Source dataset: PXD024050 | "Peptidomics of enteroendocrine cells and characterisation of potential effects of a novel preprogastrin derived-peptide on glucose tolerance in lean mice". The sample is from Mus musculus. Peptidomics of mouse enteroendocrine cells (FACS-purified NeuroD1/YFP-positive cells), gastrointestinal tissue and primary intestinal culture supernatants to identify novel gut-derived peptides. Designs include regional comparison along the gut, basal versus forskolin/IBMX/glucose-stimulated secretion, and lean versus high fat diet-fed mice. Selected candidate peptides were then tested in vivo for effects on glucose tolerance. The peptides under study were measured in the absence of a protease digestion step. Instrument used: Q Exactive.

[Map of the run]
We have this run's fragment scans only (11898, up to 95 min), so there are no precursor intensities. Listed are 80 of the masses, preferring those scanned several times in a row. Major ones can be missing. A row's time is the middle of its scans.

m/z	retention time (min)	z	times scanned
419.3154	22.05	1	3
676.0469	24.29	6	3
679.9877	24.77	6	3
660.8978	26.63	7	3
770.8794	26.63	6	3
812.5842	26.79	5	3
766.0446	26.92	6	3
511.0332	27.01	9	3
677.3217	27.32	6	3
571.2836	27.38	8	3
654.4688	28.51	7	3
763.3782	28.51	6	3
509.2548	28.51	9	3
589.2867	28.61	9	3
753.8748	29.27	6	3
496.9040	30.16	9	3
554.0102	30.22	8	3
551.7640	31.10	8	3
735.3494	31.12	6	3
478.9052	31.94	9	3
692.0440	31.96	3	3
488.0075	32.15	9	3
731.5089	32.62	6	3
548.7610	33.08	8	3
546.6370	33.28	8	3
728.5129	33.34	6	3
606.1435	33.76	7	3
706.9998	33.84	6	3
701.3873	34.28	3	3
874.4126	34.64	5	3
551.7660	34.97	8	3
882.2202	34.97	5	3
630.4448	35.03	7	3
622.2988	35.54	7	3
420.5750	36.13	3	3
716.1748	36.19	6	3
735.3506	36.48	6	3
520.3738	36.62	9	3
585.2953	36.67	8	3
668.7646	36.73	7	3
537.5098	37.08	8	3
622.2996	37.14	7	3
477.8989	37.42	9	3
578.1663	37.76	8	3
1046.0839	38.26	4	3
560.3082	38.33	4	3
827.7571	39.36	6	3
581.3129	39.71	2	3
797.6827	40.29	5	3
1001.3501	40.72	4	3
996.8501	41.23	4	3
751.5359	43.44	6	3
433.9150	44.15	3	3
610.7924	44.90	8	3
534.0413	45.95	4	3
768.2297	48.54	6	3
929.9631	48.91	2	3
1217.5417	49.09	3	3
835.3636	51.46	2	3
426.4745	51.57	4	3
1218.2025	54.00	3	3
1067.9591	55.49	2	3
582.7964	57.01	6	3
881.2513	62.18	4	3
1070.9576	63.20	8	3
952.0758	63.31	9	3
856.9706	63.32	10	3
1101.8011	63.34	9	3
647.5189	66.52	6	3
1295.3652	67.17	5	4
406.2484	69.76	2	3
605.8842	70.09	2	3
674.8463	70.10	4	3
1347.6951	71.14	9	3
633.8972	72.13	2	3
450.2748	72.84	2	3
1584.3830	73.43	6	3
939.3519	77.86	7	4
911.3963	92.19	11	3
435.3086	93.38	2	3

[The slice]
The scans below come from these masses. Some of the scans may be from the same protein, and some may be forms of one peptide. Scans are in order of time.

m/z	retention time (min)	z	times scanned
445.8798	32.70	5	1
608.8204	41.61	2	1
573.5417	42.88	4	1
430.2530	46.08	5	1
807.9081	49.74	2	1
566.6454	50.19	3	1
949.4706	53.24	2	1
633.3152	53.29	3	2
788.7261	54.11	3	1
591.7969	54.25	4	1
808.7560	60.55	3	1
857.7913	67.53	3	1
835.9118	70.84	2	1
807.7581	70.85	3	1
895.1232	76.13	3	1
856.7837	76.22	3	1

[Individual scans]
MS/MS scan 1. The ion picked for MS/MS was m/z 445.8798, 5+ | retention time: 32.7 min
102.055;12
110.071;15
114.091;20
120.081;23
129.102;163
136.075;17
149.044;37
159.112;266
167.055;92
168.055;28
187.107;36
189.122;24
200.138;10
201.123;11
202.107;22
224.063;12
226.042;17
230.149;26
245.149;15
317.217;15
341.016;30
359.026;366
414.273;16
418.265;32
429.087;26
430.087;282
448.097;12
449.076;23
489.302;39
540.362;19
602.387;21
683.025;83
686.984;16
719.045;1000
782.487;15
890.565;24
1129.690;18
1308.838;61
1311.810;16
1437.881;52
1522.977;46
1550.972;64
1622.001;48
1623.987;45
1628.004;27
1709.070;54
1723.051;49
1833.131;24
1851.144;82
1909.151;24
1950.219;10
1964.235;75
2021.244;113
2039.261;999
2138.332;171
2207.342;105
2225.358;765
Peptide call: SVARIAKLEKAKAKELATKLG [90%]
Source protein: Large ribosomal subunit protein eL8 (Rpl7a, P12970)
Annotation: 189.122 y2; 317.217 y3; 159.112 y3²⁺; 418.265 y4; 489.302 y5; 602.387 y6; 1129.690 y11; 1628.004 y15; 2039.261 y19; 2138.332 y20; 187.107 b2; 1623.987 b15; 1909.151 b18; 201.123 y4-NH3²⁺; 1950.219 y18-H2O; 2021.244 y19-H2O; 230.149 a3; 2225.358 p; 414.273 int. LATK; 102.055 immonium E

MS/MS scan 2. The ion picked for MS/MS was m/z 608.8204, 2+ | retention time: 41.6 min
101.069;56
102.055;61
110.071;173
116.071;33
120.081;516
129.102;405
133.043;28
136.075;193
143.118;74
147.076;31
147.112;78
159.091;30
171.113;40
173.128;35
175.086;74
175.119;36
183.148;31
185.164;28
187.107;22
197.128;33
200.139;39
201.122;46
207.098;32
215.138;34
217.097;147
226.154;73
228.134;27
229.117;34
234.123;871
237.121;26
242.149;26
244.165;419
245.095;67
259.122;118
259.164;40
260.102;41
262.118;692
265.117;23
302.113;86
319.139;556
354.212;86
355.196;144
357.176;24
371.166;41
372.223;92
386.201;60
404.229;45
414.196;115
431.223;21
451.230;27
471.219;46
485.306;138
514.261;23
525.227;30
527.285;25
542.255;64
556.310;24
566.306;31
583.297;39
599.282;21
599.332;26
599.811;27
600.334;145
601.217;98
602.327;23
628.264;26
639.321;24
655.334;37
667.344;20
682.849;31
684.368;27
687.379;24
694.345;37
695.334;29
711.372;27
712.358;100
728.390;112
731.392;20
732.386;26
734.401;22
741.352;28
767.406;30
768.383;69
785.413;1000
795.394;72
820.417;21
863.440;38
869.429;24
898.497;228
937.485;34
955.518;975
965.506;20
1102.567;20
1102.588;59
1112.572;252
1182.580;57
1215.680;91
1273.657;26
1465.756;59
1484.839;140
Peptide call: NFGIGQDIQPK [99%]
Source protein: Large ribosomal subunit protein eL8 (Rpl7a, P12970)
Annotation: 147.112 y1; 244.165 y2; 372.223 y3; 485.306 y4; 600.334 y5; 728.390 y6; 785.413 y7; 898.497 y8; 955.518 y9; 1102.588 y10; 262.118 b2; 319.139 b3; 129.102 y1-H2O; 226.154 y2-H2O; 354.212 y3-H2O; 355.196 y3-NH3; 711.372 y6-NH3; 767.406 y7-H2O; 768.383 y7-NH3; 302.113 b3-NH3; 234.123 a2; 599.811 p-H2O²⁺; 143.118 int. GI-CO; 171.113 int. GI; 201.122 int. DI-CO; 228.134 int. GIG; 229.117 int. DI; 242.149 int. IQ; 357.176 int. QDI; 414.196 int. IGQD; 120.081 immonium F

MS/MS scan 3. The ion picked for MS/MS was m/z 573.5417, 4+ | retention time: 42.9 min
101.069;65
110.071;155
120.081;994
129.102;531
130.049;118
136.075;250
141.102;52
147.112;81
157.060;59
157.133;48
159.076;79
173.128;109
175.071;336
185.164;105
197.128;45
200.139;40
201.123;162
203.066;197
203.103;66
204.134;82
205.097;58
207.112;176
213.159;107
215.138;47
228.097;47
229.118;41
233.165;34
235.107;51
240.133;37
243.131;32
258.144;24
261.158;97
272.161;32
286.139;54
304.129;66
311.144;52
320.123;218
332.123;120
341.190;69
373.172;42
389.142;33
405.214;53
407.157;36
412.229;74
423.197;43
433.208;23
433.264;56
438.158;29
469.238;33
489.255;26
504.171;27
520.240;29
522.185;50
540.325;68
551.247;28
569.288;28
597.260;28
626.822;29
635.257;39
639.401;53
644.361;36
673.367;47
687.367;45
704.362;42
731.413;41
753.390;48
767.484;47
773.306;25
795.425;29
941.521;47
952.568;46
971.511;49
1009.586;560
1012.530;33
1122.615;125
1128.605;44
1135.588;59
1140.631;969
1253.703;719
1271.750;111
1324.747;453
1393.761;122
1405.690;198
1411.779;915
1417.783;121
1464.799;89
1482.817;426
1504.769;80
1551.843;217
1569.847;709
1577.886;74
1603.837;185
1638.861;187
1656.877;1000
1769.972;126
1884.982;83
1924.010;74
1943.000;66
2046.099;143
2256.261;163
Peptide call: DSFGDLSSASAIMGNAKVKAHGK [99%]
Source protein: Beta-globin (Hbb-bs, A8DUK4)
Annotation: 147.112 y1; 204.134 y2; 341.190 y3; 412.229 y4; 540.325 y5; 639.401 y6; 767.484 y7; 952.568 y9; 1009.586 y10; 1140.631 y11; 1253.703 y12; 1324.747 y13; 1411.779 y14; 1482.817 y15; 1569.847 y16; 1656.877 y17; 1769.972 y18; 1884.982 y19; 971.511 y20²⁺; 203.066 b2; 407.157 b4; 522.185 b5; 635.257 b6; 129.102 y1-H2O; 1393.761 y14-H2O; 1464.799 y15-H2O; 1551.843 y16-H2O; 1638.861 y17-H2O; 1924.010 y20-H2O; 332.123 b3-H2O; 389.142 b4-H2O; 504.171 b5-H2O; 175.071 a2; 569.288 p-NH3⁴⁺; 159.076 int. SA; 173.128 int. LS-CO; 200.139 int. AK; 201.123 int. LS; 205.097 int. FG; 207.112 int. SF-CO; 229.118 int. DL; 235.107 int. SF; 272.161 int. SAI; 286.139 int. GDL; 320.123 int. FGD; 373.172 int. GDLS; 433.208 int. FGDL; 110.071 immonium H; 120.081 immonium F

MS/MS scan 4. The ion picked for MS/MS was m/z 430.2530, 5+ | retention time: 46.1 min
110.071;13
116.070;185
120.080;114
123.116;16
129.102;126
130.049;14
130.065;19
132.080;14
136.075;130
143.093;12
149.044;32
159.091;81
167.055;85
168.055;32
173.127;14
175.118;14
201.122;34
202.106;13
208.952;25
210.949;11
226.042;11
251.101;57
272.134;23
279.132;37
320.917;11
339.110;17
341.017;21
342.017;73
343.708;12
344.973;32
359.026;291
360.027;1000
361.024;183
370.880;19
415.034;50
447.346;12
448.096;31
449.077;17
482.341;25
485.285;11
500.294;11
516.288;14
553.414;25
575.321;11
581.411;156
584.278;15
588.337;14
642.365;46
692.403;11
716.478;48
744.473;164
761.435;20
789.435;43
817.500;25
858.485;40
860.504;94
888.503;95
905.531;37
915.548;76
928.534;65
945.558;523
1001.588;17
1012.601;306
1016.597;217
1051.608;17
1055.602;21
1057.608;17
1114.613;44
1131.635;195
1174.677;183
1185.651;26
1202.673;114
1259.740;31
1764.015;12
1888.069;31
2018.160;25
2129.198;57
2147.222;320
Peptide call: RDLTRFVKWPRYIRLQ [99%]
Source protein: Large ribosomal subunit protein eL8 (Rpl7a, P12970)
Annotation: 692.403 y5; 945.558 y7; 1131.635 y8; 1259.740 y9; 588.337 y13³⁺; 272.134 b2; 642.365 b5; 789.435 b6; 888.503 b7; 1016.597 b8; 1202.673 b9; 1888.069 b14; 130.049 y1-NH3; 928.534 y7-NH3; 1114.613 y8-NH3; 500.294 b8-NH3²⁺; 1185.651 b9-NH3; 761.435 a6; 860.504 a7; 1174.677 a9; 2147.222 p; 120.080 immonium F; 136.075 immonium Y; 159.091 immonium W

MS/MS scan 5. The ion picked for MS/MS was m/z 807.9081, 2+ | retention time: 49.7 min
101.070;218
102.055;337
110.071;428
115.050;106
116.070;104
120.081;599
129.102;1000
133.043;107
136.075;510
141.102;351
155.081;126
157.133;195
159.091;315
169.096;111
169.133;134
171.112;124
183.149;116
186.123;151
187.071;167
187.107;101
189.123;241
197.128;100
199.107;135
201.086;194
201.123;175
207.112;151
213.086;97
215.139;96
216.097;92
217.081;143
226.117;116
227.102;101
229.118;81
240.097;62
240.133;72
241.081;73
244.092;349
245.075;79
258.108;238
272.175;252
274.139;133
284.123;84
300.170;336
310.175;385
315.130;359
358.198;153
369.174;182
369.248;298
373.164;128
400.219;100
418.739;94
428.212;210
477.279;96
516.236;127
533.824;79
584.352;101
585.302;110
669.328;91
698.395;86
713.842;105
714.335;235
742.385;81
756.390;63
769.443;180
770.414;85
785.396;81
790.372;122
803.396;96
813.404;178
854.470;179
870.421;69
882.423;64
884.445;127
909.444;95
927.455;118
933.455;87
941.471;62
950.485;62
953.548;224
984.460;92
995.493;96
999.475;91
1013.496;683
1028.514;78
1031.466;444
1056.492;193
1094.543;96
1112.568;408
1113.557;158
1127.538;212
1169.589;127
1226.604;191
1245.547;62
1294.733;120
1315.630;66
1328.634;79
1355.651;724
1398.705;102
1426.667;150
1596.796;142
Peptide call: LWGKVNADEVGGEALG [99%]
Source protein: Beta-globin (Hbb-bs, A8DUK4)
Annotation: 189.123 y2; 1031.466 y11; 1315.630 y14; 300.170 b2; 584.352 b5; 698.395 b6; 769.443 b7; 884.445 b8; 1013.496 b9; 1112.568 b10; 1169.589 b11; 585.302 b11²⁺; 1226.604 b12; 1355.651 b13; 1426.667 b14; 713.842 b14²⁺; 171.112 y2-H2O; 428.212 y5-H2O; 995.493 b9-H2O; 1094.543 b10-H2O; 669.328 b13-H2O²⁺; 272.175 a2; 240.097 int. GEA-H2O; 244.092 int. GGE; 258.108 int. GEA; 315.130 int. GGEA; 102.055 immonium E; 159.091 immonium W

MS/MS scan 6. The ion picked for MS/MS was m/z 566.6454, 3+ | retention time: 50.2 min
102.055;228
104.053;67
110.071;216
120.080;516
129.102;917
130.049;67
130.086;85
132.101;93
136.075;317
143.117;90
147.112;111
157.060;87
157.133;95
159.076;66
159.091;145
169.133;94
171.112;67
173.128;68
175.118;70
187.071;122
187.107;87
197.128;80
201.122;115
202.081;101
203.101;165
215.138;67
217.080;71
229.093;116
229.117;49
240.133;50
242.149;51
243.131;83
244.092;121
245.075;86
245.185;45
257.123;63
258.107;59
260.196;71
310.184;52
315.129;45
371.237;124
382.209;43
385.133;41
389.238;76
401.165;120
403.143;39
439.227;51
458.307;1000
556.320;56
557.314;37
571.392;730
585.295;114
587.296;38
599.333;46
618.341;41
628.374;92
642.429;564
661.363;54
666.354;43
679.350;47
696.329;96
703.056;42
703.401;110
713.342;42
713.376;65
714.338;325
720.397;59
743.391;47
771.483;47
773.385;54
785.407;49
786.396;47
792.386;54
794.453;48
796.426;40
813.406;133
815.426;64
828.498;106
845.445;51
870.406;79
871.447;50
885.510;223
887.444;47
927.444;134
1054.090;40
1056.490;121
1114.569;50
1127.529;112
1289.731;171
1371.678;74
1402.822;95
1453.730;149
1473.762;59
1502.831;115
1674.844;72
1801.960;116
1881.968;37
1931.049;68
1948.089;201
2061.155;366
Peptide call: GKVNADEVGGEALGRLL [98%]
Source protein: Beta-globin (Hbb-bs, A8DUK4)
Annotation: 132.101 y1; 245.185 y2; 458.307 y4; 571.392 y5; 642.429 y6; 828.498 y8; 885.510 y9; 557.314 y11²⁺; 585.295 b6; 714.338 b7; 813.406 b8; 927.444 b10; 1056.490 b11; 1127.529 b12; 1453.730 b15; 382.209 b4-NH3; 696.329 b7-H2O; 785.407 a8; 242.149 int. ALG; 244.092 int. GGE; 258.107 int. GEA; 315.129 int. GGEA; 401.165 int. DEVG; 102.055 immonium E

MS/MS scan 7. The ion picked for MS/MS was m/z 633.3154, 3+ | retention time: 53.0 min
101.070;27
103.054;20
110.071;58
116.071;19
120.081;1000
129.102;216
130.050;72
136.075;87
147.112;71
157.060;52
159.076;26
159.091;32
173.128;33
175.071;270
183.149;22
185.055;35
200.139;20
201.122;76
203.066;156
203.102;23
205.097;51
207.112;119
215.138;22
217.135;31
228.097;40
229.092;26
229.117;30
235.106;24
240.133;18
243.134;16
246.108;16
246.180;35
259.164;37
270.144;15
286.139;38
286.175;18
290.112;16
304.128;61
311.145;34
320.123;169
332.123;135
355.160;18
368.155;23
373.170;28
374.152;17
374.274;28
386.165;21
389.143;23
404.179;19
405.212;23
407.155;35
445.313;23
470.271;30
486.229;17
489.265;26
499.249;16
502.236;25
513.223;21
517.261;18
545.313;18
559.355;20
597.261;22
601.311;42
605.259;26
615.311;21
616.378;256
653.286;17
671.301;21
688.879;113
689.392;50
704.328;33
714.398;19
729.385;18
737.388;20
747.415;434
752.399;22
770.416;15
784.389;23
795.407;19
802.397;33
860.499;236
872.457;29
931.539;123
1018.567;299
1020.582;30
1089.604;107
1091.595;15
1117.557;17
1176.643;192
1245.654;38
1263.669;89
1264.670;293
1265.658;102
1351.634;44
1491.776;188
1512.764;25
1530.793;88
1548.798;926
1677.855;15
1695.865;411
Compared with scan 3, this peptide measures about 393.21 Da lighter. Shared peaks include that scan's b2, b4 and y1. Moved by the same mass: that scan's y6 to 246.180 (y2 here), y7 to 374.274 (y3 here), y9 to 559.355 (y5 here), y10 to 616.378 (y6 here), y11 to 747.415 (y7 here).
Peptide call: DSFGDLSSASAIMGNAKVK [99%]
Source protein: Beta-globin (Hbb-bs, A8DUK4)
Annotation: 147.112 y1; 246.180 y2; 374.274 y3; 445.313 y4; 559.355 y5; 616.378 y6; 747.415 y7; 860.499 y8; 931.539 y9; 1018.567 y10; 1089.604 y11; 1176.643 y12; 1263.669 y13; 688.879 y14²⁺; 1491.776 y15; 1548.798 y16; 1695.865 y17; 203.066 b2; 407.155 b4; 129.102 y1-H2O; 1245.654 y13-H2O; 737.388 y15-H2O²⁺; 1530.793 y16-H2O; 1677.855 y17-H2O; 185.055 b2-H2O; 332.123 b3-H2O; 389.143 b4-H2O; 175.071 a2; 159.076 int. SA; 173.128 int. LS-CO; 200.139 int. AK; 201.122 int. LS; 205.097 int. FG; 207.112 int. SF-CO; 228.097 int. SSA-H2O; 229.117 int. DL; 235.106 int. SF; 246.108 int. SSA; 286.139 int. GDL; 320.123 int. FGD; 373.170 int. GDLS; 120.081 immonium F

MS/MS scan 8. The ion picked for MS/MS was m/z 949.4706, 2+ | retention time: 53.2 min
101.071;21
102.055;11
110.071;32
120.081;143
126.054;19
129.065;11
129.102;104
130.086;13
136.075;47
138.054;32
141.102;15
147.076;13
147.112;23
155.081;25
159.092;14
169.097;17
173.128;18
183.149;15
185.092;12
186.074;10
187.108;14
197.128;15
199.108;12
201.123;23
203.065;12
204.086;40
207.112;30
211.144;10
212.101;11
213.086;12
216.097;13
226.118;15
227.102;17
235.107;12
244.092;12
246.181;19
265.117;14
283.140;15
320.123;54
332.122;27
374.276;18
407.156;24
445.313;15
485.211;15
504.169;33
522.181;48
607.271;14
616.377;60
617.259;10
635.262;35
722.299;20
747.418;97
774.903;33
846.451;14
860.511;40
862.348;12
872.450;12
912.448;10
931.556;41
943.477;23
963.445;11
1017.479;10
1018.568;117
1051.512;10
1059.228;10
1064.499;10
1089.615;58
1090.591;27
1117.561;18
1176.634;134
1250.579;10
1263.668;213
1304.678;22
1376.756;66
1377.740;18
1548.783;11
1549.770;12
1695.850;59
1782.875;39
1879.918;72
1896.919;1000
The same neutral mass as scan 7, in a different charge state and at about the same time. Recurring here: that scan's y7, y8, y10, y11, y12, y13, y16 and y17.
Peptide call: DSFGDLSSASAIMGNAKVK [99%]
Source protein: Beta-globin (Hbb-bs, A8DUK4)
Annotation: 147.112 y1; 246.181 y2; 374.276 y3; 445.313 y4; 616.377 y6; 747.418 y7; 860.511 y8; 1018.568 y10; 1089.615 y11; 1176.634 y12; 1263.668 y13; 1376.756 y14; 1548.783 y16; 774.903 y16²⁺; 1695.850 y17; 1782.875 y18; 203.065 b2; 407.156 b4; 522.181 b5; 635.262 b6; 722.299 b7; 129.102 y1-H2O; 130.086 y1-NH3; 332.122 b3-H2O; 504.169 b5-H2O; 617.259 b6-H2O; 862.348 b9-H2O; 607.271 a6; 173.128 int. LS-CO; 201.123 int. LS; 207.112 int. SF-CO; 235.107 int. SF; 320.123 int. FGD; 120.081 immonium F

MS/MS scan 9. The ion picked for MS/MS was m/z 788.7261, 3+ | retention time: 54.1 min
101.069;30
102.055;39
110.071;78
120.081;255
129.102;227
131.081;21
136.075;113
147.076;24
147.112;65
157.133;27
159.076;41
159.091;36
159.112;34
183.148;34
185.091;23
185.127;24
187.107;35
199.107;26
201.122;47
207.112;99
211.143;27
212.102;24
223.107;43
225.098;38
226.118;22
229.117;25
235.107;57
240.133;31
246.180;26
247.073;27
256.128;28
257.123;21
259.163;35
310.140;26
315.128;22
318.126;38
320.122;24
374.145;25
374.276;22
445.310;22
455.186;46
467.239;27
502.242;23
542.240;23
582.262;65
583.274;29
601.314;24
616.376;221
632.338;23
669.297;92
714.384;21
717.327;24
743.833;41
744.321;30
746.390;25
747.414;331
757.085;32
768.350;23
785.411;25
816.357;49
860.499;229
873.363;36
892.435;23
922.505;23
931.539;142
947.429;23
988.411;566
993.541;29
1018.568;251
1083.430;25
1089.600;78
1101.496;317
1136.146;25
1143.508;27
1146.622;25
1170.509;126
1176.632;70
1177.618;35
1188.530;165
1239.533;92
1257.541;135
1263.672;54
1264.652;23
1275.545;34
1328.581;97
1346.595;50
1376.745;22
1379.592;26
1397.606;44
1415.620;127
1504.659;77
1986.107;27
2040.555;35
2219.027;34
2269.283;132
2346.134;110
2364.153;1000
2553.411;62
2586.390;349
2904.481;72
Compared with scan 8, the neutral mass is about 466.23 Da heavier. The peaks in common include scan 8's y6, y7, y8, y10, y11, y12, y13 and y14. Shifted by that mass: that scan's b2 to 669.297 (b5 here), b5 to 988.411 (b8 here), b6 to 1101.496 (b9 here), b7 to 1188.530 (b10 here).
Peptide call: RYFDSFGDLSSASAIMGNAKVK [99%]
Source protein: Beta-globin (Hbb-bs, A8DUK4)
Annotation: 147.112 y1; 246.180 y2; 374.276 y3; 445.310 y4; 616.376 y6; 747.414 y7; 860.499 y8; 931.539 y9; 1018.568 y10; 1089.600 y11; 1176.632 y12; 1263.672 y13; 632.338 y13²⁺; 1376.745 y14; 746.390 y15²⁺; 467.239 b3; 582.262 b4; 669.297 b5; 816.357 b6; 988.411 b8; 1101.496 b9; 1188.530 b10; 1275.545 b11; 1346.595 b12; 717.327 b13²⁺; 1504.659 b14; 129.102 y1-H2O; 542.240 b9-H2O²⁺; 1170.509 b10-H2O; 1257.541 b11-H2O; 1328.581 b12-H2O; 1415.620 b13-H2O; 743.833 b14-H2O²⁺; 744.321 b14-NH3²⁺; 2364.153 p; 131.081 int. SA-CO; 157.133 int. AI-CO; 159.076 int. SA; 185.127 int. AI; 201.122 int. LS; 207.112 int. SF-CO; 229.117 int. DL; 235.107 int. SF; 320.122 int. FGD; 374.145 int. MGNA; 120.081 immonium F; 136.075 immonium Y

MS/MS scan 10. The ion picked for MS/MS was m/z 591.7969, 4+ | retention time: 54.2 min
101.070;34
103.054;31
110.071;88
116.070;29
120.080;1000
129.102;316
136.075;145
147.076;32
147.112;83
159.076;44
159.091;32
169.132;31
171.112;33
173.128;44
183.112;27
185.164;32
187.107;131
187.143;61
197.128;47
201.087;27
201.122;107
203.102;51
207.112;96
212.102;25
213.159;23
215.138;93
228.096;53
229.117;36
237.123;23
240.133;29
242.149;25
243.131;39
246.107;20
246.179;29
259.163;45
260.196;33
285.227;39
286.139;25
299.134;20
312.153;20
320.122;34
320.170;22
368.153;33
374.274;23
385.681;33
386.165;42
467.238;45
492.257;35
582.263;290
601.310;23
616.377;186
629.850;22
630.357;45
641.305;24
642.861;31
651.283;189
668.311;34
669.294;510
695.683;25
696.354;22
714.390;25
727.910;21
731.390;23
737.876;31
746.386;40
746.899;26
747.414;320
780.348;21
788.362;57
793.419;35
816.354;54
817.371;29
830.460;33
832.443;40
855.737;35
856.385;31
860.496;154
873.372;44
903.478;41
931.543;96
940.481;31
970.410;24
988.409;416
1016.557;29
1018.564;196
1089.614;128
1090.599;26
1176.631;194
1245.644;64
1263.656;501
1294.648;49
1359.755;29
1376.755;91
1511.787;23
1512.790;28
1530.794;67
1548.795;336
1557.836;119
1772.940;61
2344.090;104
The same neutral mass as scan 9, in a different charge state and at about the same time. Shared peaks include scan 9's y8, y9, y10, y11, y12, y13, y14 and y15²⁺.
Peptide call: RYFDSFGDLSSASAIMGNAKVK [99%]
Source protein: Beta-globin (Hbb-bs, A8DUK4)
Annotation: 147.112 y1; 246.179 y2; 374.274 y3; 616.377 y6; 747.414 y7; 860.496 y8; 931.543 y9; 1018.564 y10; 1089.614 y11; 1176.631 y12; 1263.656 y13; 1376.755 y14; 746.386 y15²⁺; 1548.795 y16; 320.170 b2; 467.238 b3; 582.263 b4; 669.294 b5; 816.354 b6; 873.372 b7; 988.409 b8; 129.102 y1-H2O; 1245.644 y13-H2O; 737.876 y15-NH3²⁺; 1530.794 y16-H2O; 651.283 b5-H2O; 970.410 b8-H2O; 788.362 a6; 159.076 int. SA; 173.128 int. LS-CO; 183.112 int. LS-H2O; 201.122 int. LS; 228.096 int. SSA-H2O; 229.117 int. DL; 246.107 int. SSA; 286.139 int. GDL; 320.122 int. FGD; 120.080 immonium F; 136.075 immonium Y

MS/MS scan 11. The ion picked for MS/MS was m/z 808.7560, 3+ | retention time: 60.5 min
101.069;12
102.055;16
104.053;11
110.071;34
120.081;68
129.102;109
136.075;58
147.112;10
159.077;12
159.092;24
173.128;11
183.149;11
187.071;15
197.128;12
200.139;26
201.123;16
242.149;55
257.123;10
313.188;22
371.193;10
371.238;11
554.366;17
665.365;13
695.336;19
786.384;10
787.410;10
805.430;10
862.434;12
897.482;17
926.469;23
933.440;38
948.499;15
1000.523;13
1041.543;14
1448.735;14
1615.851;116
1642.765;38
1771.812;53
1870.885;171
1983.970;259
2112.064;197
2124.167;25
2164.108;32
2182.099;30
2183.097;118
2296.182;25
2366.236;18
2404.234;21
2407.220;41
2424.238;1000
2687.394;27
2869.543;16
Peptide call: GALAKLVEAIRTNYNDRYDEI [99%]
Source protein: Large ribosomal subunit protein eL8 (Rpl7a, P12970)
Annotation: 695.336 y5; 1642.765 y13; 1771.812 y14; 1870.885 y15; 1983.970 y16; 2112.064 y17; 2183.097 y18; 2296.182 y19; 242.149 b3; 313.188 b4; 554.366 b6; 2164.108 b19; 101.069 a2; 2424.238 p; 371.238 int. IRT; 102.055 immonium E; 136.075 immonium Y

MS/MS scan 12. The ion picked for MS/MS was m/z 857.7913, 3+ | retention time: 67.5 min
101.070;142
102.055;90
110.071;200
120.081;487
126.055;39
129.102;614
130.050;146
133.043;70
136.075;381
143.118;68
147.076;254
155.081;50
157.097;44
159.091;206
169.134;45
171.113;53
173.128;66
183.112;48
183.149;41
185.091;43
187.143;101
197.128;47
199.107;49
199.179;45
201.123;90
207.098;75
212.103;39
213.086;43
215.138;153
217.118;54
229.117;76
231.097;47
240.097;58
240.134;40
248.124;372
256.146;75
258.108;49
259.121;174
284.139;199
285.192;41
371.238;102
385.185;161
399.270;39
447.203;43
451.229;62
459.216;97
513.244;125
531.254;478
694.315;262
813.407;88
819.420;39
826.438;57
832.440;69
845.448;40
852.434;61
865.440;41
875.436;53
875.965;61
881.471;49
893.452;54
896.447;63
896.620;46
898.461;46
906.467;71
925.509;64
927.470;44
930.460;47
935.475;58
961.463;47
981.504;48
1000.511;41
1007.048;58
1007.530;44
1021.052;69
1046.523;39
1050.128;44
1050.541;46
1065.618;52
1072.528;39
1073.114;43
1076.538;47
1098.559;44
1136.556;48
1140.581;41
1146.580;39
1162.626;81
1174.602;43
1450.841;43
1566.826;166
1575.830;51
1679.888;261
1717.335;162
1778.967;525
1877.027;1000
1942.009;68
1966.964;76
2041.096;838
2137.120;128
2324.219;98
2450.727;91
Peptide call: GKVNADEVGGEALGRLLVVYPWTQ [90%]
Source protein: Beta-globin (Hbb-bs, A8DUK4)
Annotation: 147.076 y1; 248.124 y2; 531.254 y4; 694.315 y5; 285.192 b3; 813.407 b8; 1566.826 b16; 1679.888 b17; 1778.967 b18; 2041.096 b20; 1021.052 b20²⁺; 2324.219 b22; 1162.626 b22²⁺; 130.050 y1-NH3; 231.097 y2-NH3; 513.244 y4-H2O; 875.436 y7-NH3; 881.471 b18-NH3²⁺; 240.097 int. GEA-H2O; 258.108 int. GEA; 385.185 int. PWT; 447.203 int. YPW; 101.070 immonium Q; 102.055 immonium E; 136.075 immonium Y; 159.091 immonium W

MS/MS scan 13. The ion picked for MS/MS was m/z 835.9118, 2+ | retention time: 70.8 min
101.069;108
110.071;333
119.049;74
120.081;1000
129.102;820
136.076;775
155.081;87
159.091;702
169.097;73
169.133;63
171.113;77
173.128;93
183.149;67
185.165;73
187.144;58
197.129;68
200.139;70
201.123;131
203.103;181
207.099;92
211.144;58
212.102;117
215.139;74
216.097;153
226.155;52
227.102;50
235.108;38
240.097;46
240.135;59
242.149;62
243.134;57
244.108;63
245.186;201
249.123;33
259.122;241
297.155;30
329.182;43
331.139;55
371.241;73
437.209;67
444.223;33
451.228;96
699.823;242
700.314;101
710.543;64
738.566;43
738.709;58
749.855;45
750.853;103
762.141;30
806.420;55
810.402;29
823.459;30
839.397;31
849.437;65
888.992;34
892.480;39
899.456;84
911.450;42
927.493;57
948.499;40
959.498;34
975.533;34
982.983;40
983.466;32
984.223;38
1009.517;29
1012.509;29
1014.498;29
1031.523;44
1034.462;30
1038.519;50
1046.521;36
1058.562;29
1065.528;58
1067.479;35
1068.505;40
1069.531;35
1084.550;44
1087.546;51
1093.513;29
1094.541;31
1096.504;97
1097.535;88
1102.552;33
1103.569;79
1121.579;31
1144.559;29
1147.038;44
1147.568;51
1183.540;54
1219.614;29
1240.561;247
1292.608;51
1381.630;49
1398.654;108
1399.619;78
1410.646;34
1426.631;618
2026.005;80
Peptide call: FADSFDRGSLSGWIL [75%]
Source protein: Calnexin (Canx, P35564), if the peptide is right
Annotation: 245.186 y2; 1103.569 y10; 1096.504 b10; 1183.540 b11; 1240.561 b12; 1426.631 b13; 1068.505 a10; 331.139 int. SGW; 444.223 int. LSGW; 120.081 immonium F; 159.091 immonium W

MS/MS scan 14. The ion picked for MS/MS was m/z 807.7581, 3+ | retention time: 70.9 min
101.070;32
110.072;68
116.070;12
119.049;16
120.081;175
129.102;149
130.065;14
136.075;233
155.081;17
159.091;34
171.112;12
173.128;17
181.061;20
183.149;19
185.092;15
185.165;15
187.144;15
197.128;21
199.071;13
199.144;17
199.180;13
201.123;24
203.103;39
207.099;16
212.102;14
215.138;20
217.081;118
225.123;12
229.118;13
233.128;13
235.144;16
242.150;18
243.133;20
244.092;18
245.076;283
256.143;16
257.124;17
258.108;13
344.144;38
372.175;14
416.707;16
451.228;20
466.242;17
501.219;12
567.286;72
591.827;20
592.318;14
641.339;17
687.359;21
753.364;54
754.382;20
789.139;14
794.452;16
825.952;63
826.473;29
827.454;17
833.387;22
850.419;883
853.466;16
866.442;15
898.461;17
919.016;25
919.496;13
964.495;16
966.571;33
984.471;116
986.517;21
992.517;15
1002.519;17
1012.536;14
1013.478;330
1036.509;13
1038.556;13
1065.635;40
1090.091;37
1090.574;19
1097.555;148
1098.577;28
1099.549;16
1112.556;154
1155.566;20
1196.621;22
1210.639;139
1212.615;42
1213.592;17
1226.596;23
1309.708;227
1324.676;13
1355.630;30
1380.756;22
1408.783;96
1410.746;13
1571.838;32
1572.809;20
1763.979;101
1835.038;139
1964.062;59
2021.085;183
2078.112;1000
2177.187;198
Peptide call: DEVGGEALGRLLVVYPWTQRY [99%]
Source protein: Beta-globin (Hbb-bs, A8DUK4) (or a close relative)
Annotation: 466.242 y3; 567.286 y4; 753.364 y5; 850.419 y6; 1013.478 y7; 1112.556 y8; 825.952 y13²⁺; 1763.979 y14; 1835.038 y15; 1964.062 y16; 2021.085 y17; 2078.112 y18; 2177.187 y19; 245.076 b2; 344.144 b3; 984.471 b10; 1097.555 b11; 1210.639 b12; 1309.708 b13; 1408.783 b14; 1571.838 b15; 833.387 y6-NH3; 416.707 y6-H2O²⁺; 217.081 a2; 171.112 int. LG; 199.144 int. VV; 201.123 int. EV-CO; 229.118 int. EV; 242.150 int. ALG; 244.092 int. GGE; 258.108 int. GEA; 101.070 immonium Q; 136.075 immonium Y; 159.091 immonium W

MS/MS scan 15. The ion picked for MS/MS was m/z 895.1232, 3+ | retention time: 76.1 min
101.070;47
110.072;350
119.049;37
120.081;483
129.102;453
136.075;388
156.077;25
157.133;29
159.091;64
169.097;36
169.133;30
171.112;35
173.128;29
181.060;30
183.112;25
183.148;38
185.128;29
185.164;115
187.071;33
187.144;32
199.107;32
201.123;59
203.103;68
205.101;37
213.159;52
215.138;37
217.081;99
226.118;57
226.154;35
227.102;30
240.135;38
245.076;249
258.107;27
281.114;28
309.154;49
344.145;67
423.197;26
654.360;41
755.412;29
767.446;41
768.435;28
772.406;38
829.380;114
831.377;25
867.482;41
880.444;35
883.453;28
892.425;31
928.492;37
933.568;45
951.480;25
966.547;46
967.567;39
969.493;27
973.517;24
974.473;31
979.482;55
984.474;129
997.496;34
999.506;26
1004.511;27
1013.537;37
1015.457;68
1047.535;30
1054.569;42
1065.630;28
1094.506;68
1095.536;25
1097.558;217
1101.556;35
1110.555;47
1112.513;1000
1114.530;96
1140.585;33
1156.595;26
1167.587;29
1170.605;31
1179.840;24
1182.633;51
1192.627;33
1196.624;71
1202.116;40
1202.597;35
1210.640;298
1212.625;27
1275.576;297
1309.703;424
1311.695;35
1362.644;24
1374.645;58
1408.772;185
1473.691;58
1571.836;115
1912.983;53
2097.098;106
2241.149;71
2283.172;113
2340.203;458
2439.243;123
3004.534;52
Against scan 14, the neutral mass is about 262.10 Da heavier. Shared peaks include that scan's b2, b3, b10, b11, b12, b13, b14 and b15. Moved by the same mass: scan 14's y4 to 829.380 (y6 here), y5 to 1015.457 (y7 here), y6 to 1112.513 (y8 here), y7 to 1275.576 (y9 here), y8 to 1374.645 (y10 here).
Peptide call: DEVGGEALGRLLVVYPWTQRYFD [99%]
Source protein: Beta-globin (Hbb-bs, A8DUK4) (or a close relative)
Annotation: 281.114 y2; 829.380 y6; 1015.457 y7; 1112.513 y8; 1275.576 y9; 1374.645 y10; 1473.691 y11; 928.492 y14²⁺; 1912.983 y15; 1013.537 y16²⁺; 2097.098 y17; 2283.172 y19; 2340.203 y20; 1170.605 y20²⁺; 2439.243 y21; 245.076 b2; 344.145 b3; 984.474 b10; 1097.558 b11; 1210.640 b12; 1309.703 b13; 1408.772 b14; 1571.836 b15; 1202.116 b21²⁺; 1094.506 y8-H2O; 1192.627 b12-H2O; 969.493 b18-H2O²⁺; 217.081 a2; 157.133 int. AL-CO; 171.112 int. LG; 185.128 int. AL; 185.164 int. LV-CO; 187.071 int. GE; 213.159 int. LV; 258.107 int. GEA; 101.070 immonium Q; 120.081 immonium F; 136.075 immonium Y; 159.091 immonium W

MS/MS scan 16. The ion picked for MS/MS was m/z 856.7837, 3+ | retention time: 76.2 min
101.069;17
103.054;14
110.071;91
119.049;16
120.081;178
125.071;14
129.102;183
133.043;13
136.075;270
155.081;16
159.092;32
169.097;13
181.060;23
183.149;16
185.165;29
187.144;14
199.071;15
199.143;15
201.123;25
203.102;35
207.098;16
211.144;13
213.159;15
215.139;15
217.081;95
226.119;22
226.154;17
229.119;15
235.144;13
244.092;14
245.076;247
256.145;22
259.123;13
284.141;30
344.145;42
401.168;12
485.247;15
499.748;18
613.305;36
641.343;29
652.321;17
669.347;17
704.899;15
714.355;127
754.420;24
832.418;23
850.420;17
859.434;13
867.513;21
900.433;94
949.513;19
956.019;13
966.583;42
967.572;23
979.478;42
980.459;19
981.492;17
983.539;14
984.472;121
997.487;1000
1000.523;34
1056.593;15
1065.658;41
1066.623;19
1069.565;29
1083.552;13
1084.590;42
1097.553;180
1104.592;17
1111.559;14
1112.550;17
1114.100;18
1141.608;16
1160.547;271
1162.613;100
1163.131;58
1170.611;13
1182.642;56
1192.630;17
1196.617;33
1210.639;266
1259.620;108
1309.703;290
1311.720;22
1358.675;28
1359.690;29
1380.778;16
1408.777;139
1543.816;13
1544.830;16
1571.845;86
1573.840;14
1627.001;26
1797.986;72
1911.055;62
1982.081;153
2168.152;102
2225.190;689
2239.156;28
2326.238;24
Against scan 15, the neutral mass is about 115.02 Da lighter. Recurring here: scan 15's b2, b3, b10, b11, b12, b13, b14 and b15. Shifted by that mass: that scan's y6 to 714.355 (y5 here), y7 to 900.433 (y6 here), y8 to 997.487 (y7 here), y9 to 1160.547 (y8 here), y10 to 1259.620 (y9 here).
Peptide call: DEVGGEALGRLLVVYPWTQRYF [99%]
Source protein: Beta-globin (Hbb-bs, A8DUK4) (or a close relative)
Annotation: 485.247 y3; 613.305 y4; 714.355 y5; 900.433 y6; 997.487 y7; 1160.547 y8; 1259.620 y9; 1358.675 y10; 1797.986 y14; 1911.055 y15; 956.019 y15²⁺; 1982.081 y16; 2168.152 y18; 1084.590 y18²⁺; 2225.190 y19; 1162.613 y20²⁺; 245.076 b2; 344.145 b3; 401.168 b4; 984.472 b10; 1097.553 b11; 1210.639 b12; 1309.703 b13; 1408.777 b14; 704.899 b14²⁺; 1571.845 b15; 979.478 y7-H2O; 980.459 y7-NH3; 1104.592 y19-NH3²⁺; 1192.630 b12-H2O; 217.081 a2; 1069.565 a11; 1182.642 a12; 1380.778 a14; 185.165 int. LV-CO; 199.143 int. VV; 201.123 int. EV-CO; 213.159 int. LV; 229.119 int. EV; 244.092 int. GGE; 256.145 int. PW-CO; 284.141 int. PW; 669.347 int. PWTQR; 120.081 immonium F; 136.075 immonium Y; 159.092 immonium W; 1359.690 y10 isotope

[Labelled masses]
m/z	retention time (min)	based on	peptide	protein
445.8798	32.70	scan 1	SVARIAKLEKAKAKELATKLG	Rpl7a
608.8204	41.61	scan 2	NFGIGQDIQPK	Rpl7a
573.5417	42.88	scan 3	DSFGDLSSASAIMGNAKVKAHGK	Hbb-bs
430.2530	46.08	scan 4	RDLTRFVKWPRYIRLQ	Rpl7a
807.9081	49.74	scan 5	LWGKVNADEVGGEALG	Hbb-bs
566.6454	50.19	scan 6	GKVNADEVGGEALGRLL	Hbb-bs
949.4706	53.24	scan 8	DSFGDLSSASAIMGNAKVK	Hbb-bs
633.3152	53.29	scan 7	DSFGDLSSASAIMGNAKVK	Hbb-bs
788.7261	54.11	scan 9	RYFDSFGDLSSASAIMGNAKVK	Hbb-bs
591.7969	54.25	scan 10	RYFDSFGDLSSASAIMGNAKVK	Hbb-bs
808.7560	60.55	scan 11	GALAKLVEAIRTNYNDRYDEI	Rpl7a
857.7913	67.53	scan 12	GKVNADEVGGEALGRLLVVYPWTQ	Hbb-bs
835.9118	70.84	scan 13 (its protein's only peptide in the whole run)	FADSFDRGSLSGWIL (uncertain)	Canx, if the peptide is right (rests on one peptide)
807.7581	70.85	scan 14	DEVGGEALGRLLVVYPWTQRY	Hbb-bs (or a close relative)
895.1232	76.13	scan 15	DEVGGEALGRLLVVYPWTQRYFD	Hbb-bs (or a close relative)
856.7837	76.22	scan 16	DEVGGEALGRLLVVYPWTQRYF	Hbb-bs (or a close relative)

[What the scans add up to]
- Scans 1, 2, 4 and 11: 4 peptides of Large ribosomal subunit protein eL8 (Rpl7a, P12970). These scans cover residues 38-64, 213-233 and 246-266 of its 266 residues.
- Scans 3, 5, 6, 7, 8, 9, 10, 12, 14, 15 and 16: 9 peptides of Beta-globin (Hbb-bs, A8DUK4). These scans cover residues 15-66 of its 147 residues. 3 of the peptides could also come from a close relative.